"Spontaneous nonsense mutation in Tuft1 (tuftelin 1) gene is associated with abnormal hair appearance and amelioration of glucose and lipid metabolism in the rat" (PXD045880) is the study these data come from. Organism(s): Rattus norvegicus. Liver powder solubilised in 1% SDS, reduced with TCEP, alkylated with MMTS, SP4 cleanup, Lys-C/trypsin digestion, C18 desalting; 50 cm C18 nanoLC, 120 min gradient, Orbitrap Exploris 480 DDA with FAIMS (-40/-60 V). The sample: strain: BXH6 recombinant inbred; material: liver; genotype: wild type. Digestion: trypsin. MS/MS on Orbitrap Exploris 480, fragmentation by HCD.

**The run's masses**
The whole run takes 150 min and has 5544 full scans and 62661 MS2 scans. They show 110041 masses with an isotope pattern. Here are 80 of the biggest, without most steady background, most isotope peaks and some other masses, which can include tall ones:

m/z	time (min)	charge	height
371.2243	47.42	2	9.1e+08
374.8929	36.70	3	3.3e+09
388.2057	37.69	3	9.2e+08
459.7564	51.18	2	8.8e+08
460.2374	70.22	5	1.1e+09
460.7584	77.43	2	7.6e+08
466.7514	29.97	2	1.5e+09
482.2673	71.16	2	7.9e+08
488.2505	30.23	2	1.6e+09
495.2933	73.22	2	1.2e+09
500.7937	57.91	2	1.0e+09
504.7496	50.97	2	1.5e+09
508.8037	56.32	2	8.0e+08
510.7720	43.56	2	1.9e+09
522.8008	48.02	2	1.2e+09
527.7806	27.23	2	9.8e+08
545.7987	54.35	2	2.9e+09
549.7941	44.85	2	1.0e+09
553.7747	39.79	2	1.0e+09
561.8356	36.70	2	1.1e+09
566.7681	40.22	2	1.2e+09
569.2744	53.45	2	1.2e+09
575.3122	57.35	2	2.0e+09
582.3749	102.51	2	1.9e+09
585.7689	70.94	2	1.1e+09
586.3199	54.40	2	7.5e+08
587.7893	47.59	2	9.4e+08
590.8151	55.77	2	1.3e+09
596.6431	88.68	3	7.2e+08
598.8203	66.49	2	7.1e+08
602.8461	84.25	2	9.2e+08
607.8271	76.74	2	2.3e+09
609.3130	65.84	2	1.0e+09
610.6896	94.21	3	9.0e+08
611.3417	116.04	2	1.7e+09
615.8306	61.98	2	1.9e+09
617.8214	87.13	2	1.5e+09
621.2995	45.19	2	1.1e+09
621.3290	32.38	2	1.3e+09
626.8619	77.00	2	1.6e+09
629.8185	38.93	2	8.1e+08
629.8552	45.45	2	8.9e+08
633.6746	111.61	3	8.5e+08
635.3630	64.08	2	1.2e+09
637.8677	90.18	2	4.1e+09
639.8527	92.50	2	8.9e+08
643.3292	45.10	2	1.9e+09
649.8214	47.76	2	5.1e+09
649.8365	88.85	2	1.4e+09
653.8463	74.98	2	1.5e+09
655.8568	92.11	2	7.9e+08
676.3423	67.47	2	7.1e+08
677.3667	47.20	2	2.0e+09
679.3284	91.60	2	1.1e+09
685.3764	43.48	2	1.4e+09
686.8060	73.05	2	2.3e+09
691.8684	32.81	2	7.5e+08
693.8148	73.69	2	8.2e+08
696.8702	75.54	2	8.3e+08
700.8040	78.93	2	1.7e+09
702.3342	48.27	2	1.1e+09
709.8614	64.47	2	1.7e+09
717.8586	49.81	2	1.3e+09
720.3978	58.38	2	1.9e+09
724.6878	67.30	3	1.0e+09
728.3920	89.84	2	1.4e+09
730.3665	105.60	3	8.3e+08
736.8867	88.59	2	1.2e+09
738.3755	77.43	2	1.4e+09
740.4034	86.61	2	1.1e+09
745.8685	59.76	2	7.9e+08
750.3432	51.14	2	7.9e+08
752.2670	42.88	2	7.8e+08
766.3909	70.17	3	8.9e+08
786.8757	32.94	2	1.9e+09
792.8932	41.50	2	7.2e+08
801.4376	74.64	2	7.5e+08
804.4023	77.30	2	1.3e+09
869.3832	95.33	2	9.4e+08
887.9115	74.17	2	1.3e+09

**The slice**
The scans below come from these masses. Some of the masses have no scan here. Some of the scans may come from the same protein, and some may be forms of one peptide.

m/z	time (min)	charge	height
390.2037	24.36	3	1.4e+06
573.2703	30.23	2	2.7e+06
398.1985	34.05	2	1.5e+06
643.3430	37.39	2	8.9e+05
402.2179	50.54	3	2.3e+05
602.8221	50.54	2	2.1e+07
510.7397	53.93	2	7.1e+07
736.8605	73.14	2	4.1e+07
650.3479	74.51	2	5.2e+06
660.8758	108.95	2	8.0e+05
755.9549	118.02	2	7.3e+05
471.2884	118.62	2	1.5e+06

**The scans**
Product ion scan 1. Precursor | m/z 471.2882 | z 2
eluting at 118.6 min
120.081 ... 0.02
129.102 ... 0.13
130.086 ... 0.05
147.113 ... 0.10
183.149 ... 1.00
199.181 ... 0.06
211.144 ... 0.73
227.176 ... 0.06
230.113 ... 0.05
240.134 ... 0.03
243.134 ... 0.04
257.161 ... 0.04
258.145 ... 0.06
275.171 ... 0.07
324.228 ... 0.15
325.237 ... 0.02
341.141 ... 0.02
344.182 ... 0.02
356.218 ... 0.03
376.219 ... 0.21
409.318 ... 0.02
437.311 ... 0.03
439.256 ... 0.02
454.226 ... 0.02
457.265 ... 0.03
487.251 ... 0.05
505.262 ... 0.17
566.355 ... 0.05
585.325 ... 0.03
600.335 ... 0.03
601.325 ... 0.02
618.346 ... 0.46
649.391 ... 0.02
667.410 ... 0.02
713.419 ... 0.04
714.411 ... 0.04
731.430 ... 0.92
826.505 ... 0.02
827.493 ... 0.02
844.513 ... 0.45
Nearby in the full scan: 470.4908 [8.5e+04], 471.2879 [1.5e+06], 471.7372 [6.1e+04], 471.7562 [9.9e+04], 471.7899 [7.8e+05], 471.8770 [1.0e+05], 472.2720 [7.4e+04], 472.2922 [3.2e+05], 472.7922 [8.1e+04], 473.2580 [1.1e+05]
Candidates:
#1 PLLPATTTK, likely, 75%
Annotation:
129.102 y1-H2O
130.086 y1-NH3
147.113 y1
183.149 a2
199.181 internal LL-CO
211.144 b2
227.176 internal LL
324.228 b3
600.335 y6-H2O
601.325 y6-NH3
618.346 y6
713.419 y7-H2O
731.430 y7
826.505 y8-H2O
827.493 y8-NH3
844.513 y8

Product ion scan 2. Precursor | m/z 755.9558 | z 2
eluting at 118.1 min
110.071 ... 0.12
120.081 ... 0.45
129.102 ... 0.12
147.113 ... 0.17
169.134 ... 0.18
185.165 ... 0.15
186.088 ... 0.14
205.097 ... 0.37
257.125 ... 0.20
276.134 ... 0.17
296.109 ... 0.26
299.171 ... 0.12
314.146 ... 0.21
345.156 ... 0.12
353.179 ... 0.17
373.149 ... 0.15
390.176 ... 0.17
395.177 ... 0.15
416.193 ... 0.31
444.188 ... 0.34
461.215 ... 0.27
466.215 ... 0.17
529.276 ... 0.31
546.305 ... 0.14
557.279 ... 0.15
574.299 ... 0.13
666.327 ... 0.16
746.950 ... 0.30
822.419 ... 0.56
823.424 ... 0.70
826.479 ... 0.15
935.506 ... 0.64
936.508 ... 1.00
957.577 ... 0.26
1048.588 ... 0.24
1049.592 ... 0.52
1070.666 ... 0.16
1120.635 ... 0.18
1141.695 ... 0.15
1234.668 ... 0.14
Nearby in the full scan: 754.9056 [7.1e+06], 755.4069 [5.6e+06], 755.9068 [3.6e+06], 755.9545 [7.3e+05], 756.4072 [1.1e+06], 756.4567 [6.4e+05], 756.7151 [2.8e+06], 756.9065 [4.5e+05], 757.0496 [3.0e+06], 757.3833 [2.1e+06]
Candidates:
#1 QQLALSLLEVLQR, very likely, 90%
Protein: Focadhesin (Focad, F1LU27)
Annotation:
257.125 b2
353.179 b3-NH3
746.950 precursor-H2O^2
957.577 y8
1070.666 y9
1141.695 y10
Likely interfering peptide: FGANAILGVSLAVC(+45.99)K (2+, m/z 754.91): y1 147.113, b2 205.097, b3 276.134, y2 296.109, b4 390.176, y3 395.177, b5 461.215, y4 466.215, b6 574.299, y6 666.327, y8 822.419, y9 935.506, y10 1048.588

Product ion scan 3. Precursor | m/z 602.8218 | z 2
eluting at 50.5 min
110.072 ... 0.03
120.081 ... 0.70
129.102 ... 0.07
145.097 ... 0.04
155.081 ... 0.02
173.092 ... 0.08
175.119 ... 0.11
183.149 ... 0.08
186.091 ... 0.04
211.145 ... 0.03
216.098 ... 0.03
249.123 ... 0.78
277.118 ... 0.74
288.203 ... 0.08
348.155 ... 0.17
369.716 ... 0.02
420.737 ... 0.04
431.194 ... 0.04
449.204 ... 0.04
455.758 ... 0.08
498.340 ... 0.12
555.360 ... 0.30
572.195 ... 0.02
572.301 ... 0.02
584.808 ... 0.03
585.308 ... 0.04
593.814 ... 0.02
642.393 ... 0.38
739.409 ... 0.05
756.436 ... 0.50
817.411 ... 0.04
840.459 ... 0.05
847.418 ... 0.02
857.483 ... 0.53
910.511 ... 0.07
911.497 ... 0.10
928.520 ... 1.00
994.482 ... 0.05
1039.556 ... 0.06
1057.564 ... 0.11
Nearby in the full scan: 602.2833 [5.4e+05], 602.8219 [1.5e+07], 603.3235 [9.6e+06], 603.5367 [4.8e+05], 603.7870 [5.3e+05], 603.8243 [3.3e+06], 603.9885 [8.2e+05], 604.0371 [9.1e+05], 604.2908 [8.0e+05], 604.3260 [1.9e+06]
Candidates:
#1 FEATNSGPILR, near certain, 99%
Protein: IQ motif containing GTPase activating protein 2 (Iqgap2, A0A8I6AM38)
Annotation:
120.081 immonium F
145.097 internal AT-CO
155.081 internal GP
173.092 internal AT
175.119 y1
183.149 internal PI-CO
211.145 internal PI
216.098 internal TN
249.123 a2
277.118 b2
288.203 y2
348.155 b3
369.716 y7-H2O^2
420.737 y8-NH3^2
431.194 b4-H2O
449.204 b4
455.758 y9-H2O^2
498.340 y4
555.360 y5
593.814 precursor-H2O^2
642.393 y6
739.409 y7-NH3
756.436 y7
840.459 y8-NH3
857.483 y8
910.511 y9-H2O
911.497 y9-NH3
928.520 y9
1039.556 y10-H2O
1057.564 y10

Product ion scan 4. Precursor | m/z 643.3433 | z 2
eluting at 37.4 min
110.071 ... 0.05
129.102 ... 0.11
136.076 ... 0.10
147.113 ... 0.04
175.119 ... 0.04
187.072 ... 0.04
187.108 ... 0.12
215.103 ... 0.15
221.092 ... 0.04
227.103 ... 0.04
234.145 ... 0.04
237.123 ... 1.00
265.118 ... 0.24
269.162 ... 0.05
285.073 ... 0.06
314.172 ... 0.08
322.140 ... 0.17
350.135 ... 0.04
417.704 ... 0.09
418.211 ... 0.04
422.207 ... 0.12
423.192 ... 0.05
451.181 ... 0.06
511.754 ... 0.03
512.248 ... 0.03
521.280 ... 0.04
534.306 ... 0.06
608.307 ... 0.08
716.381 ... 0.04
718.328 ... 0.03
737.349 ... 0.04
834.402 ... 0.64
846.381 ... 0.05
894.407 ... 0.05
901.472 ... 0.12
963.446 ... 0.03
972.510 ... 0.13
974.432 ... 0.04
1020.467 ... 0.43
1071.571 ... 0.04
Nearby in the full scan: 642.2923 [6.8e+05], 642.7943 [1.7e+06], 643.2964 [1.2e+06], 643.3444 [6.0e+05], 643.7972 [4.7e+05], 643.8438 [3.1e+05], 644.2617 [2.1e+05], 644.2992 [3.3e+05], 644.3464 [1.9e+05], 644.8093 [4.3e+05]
Candidates:
#1 DVVAGQEAQIQK, very likely, 90%
Protein: Golgin subfamily A member 1 (Golga1, A6JEW1)
Annotation:
129.102 y1-H2O
147.113 y1
187.108 a2
215.103 b2
314.172 b3
901.472 y8
972.510 y9
1071.571 y10
Likely interfering peptide: TYGEPESVGMSK (2+, m/z 642.79): y2 234.145, b2 265.118, b3 322.140, y4 422.207, b4 451.181, y6 608.307, y7 737.349, y8 834.402, y9 963.446, y10 1020.467

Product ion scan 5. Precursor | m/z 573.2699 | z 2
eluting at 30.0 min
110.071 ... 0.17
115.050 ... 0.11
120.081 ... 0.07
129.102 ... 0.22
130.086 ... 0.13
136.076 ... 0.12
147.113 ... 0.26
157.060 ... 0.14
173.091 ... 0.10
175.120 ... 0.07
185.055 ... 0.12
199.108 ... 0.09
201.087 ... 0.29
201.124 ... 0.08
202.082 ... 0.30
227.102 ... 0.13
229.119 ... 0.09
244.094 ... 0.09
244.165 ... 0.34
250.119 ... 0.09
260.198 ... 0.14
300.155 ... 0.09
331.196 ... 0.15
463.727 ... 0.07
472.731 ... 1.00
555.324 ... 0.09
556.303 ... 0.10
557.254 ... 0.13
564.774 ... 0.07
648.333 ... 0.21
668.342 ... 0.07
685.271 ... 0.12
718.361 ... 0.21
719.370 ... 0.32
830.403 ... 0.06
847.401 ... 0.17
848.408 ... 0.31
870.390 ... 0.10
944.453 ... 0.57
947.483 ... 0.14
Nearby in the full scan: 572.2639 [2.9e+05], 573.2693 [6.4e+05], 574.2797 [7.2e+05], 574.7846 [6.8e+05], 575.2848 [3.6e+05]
Candidates:
#1 SNPEEEAELK, near certain, 99%
Protein: BAG family molecular chaperone regulator 1 (Bag1, B0K019)
Annotation:
129.102 y1-H2O
130.086 y1-NH3
147.113 y1
173.091 internal EA-CO
185.055 b2-NH3
199.108 internal PE-CO
201.087 internal EA
202.082 b2
227.102 internal PE
260.198 y2
463.727 y8-H2O^2
472.731 y8^2
685.271 internal PEEEAE
718.361 y6
847.401 y7
944.453 y8

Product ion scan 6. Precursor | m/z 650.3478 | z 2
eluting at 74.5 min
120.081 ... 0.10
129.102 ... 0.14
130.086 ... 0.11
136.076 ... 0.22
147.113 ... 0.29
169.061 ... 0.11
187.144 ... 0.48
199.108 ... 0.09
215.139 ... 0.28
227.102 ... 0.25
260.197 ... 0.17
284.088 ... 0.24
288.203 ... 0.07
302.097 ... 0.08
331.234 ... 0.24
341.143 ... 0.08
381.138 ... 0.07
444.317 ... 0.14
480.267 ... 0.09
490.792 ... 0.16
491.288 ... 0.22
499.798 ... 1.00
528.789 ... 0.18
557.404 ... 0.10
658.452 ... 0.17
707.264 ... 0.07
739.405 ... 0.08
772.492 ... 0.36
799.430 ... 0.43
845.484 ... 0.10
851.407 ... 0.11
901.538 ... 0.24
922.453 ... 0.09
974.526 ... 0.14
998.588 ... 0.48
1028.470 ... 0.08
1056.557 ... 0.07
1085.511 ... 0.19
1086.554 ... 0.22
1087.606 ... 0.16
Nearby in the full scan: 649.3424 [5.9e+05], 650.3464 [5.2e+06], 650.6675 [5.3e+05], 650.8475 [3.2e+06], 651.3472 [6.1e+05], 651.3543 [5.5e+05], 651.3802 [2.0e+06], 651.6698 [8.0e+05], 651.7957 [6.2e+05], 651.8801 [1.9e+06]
Candidates:
#1 EGDPENTLLALK, near certain, 99%
Protein: IQ motif containing GTPase activating protein 2 (Iqgap2, A0A8I6AM38)
Annotation:
129.102 y1-H2O
130.086 y1-NH3
147.113 y1
169.061 b2-H2O
187.144 internal TL-CO
199.108 internal PE-CO
215.139 internal TL
227.102 internal PE
260.197 y2
284.088 b3-H2O
302.097 b3
331.234 y3
341.143 internal PEN
381.138 b4-H2O
444.317 y4
490.792 y9-H2O^2
491.288 y9-NH3^2
499.798 y9^2
557.404 y5
658.452 y6
772.492 y7
901.538 y8
998.588 y9

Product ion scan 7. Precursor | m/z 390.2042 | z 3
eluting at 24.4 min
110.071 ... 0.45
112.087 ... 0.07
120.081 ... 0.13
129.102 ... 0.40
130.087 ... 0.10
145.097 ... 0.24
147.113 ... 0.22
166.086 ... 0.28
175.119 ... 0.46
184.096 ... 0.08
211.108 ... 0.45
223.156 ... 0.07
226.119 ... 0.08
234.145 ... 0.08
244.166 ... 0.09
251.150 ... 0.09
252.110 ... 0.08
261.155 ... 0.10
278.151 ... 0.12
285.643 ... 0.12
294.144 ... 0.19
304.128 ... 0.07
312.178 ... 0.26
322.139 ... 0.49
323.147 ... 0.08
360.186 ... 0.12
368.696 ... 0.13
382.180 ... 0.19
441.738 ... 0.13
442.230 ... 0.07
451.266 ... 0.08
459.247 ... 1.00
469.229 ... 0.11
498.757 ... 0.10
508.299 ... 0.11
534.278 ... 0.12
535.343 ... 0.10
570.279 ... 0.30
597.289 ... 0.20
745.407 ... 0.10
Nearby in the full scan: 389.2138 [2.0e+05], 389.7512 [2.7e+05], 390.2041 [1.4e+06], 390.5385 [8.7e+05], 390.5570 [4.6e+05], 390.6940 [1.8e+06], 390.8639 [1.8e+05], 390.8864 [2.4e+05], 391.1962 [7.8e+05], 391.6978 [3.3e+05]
Candidates:
#1 TANHLEELNK, near certain, 99%
Protein: BAG family molecular chaperone regulator 1 (Bag1, B0K019)
Annotation:
110.071 immonium H
129.102 y1-H2O
130.087 y1-NH3
145.097 a2
147.113 y1
261.155 y2
323.147 internal ANH
441.738 y7^2
498.757 y8^2
534.278 y9^2
745.407 y6

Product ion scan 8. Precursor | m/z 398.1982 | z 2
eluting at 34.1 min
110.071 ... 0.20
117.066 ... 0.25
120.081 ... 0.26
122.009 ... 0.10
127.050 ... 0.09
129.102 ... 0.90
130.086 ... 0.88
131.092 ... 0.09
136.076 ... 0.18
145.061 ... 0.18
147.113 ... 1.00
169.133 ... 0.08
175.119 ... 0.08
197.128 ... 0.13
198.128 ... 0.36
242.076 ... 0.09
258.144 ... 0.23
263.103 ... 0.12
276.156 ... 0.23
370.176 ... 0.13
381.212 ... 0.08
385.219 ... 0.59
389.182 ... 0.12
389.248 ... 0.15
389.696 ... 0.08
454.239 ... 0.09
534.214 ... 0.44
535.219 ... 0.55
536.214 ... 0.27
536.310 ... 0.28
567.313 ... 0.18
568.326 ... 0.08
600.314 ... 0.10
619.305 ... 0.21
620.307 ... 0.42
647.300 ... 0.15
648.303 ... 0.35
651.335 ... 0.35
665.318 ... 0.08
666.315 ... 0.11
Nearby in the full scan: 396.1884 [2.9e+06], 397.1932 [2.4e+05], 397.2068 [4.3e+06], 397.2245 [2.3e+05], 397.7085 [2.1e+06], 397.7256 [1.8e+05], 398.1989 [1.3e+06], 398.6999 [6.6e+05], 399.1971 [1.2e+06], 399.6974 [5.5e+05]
Candidates:
#1 GSDFLEK, very likely, 90%
Protein: Acyl-coenzyme A diphosphatase NUDT19 (Nudt19, Q6AYD9)
Annotation:
117.066 a2
120.081 immonium F
127.050 b2-H2O
129.102 y1-H2O
130.086 y1-NH3
131.092 y1-NH3 isotope
145.061 b2
147.113 y1
242.076 b3-H2O
258.144 y2-H2O
276.156 y2
536.310 y4
651.335 y5

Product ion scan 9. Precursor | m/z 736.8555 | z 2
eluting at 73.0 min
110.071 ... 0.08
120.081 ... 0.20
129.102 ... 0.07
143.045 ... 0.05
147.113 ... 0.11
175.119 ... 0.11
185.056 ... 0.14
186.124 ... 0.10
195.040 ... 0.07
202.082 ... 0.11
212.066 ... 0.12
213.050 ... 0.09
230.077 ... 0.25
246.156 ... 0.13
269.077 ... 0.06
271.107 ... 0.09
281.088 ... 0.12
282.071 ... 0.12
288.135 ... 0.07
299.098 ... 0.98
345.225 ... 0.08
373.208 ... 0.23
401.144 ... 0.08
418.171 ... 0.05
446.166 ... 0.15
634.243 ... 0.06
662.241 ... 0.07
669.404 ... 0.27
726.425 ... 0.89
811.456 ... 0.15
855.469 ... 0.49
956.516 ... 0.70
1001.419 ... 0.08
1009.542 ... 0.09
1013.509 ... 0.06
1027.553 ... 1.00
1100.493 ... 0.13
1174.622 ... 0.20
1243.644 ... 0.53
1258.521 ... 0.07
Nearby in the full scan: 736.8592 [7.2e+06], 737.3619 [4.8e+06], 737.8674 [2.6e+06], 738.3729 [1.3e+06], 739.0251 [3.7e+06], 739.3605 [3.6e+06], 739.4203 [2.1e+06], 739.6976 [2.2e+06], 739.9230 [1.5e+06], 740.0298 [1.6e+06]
Candidates:
#1 FC(+45.99)LDHPLEVPEK, very likely, 90%
Protein: Acyl-coenzyme A diphosphatase NUDT19 (Nudt19, Q6AYD9)
Annotation:
110.071 immonium H
120.081 immonium F
129.102 y1-H2O
147.113 y1
269.077 a2
373.208 y3
634.243 a5
662.241 b5
811.456 y7
1001.419 b8
1100.493 b9

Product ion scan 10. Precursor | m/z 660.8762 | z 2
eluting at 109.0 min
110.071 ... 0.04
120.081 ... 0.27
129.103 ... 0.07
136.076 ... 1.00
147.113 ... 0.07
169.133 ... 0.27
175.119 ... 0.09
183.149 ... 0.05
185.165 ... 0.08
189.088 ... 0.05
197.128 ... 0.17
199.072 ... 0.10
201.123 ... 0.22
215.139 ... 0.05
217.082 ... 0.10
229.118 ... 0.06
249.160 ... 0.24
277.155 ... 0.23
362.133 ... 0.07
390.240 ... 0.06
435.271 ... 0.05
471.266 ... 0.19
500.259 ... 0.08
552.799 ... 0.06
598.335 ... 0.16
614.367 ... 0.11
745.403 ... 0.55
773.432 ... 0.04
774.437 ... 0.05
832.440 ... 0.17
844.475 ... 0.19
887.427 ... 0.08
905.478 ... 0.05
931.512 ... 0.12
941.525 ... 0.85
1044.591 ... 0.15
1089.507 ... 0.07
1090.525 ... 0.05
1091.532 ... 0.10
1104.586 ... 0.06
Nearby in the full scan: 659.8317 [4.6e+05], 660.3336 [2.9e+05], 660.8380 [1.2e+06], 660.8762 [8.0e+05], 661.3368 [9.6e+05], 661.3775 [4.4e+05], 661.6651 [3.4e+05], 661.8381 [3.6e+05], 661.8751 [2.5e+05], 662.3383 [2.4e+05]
Candidates:
#1 YLLVSMPLWAK, near certain, 99%
Protein: Focadhesin (Focad, F1LU27)
Annotation:
129.103 y1-H2O
136.076 immonium Y
147.113 y1
201.123 y2-NH3
249.160 a2
277.155 b2
390.240 b3
614.367 y5
745.403 y6
832.440 y7
931.512 y8
1044.591 y9

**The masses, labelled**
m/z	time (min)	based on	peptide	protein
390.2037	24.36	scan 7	TANHLEELNK	Bag1
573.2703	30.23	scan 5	SNPEEEAELK	Bag1
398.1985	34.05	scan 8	GSDFLEK	Nudt19
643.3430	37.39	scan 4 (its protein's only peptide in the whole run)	DVVAGQEAQIQK	Golga1 (rests on one peptide)
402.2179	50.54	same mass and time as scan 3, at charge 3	FEATNSGPILR	Iqgap2
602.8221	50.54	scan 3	FEATNSGPILR	Iqgap2
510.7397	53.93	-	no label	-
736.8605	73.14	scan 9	FC(+45.99)LDHPLEVPEK	Nudt19
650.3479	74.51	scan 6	EGDPENTLLALK	Iqgap2
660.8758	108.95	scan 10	YLLVSMPLWAK	Focad
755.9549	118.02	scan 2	QQLALSLLEVLQR	Focad
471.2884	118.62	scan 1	PLLPATTTK (uncertain)	-

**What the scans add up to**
- Scans 2 and 10: 2 peptides of Focadhesin (Focad, F1LU27). These scans cover residues 378-390 and 1462-1472 of its 1798 residues.
- Scans 3 and 6: 2 peptides of IQ motif containing GTPase activating protein 2 (Iqgap2, A0A8I6AM38). These scans cover residues 316-327 and 667-677 of its 1575 residues.
- Scans 5 and 7: 2 peptides of BAG family molecular chaperone regulator 1 (Bag1, B0K019). These scans cover residues 235-244 and 256-265 of its 358 residues.
- Scans 8 and 9: 2 peptides of Acyl-coenzyme A diphosphatase NUDT19 (Nudt19, Q6AYD9). These scans cover residues 258-269 and 294-300 of its 357 residues.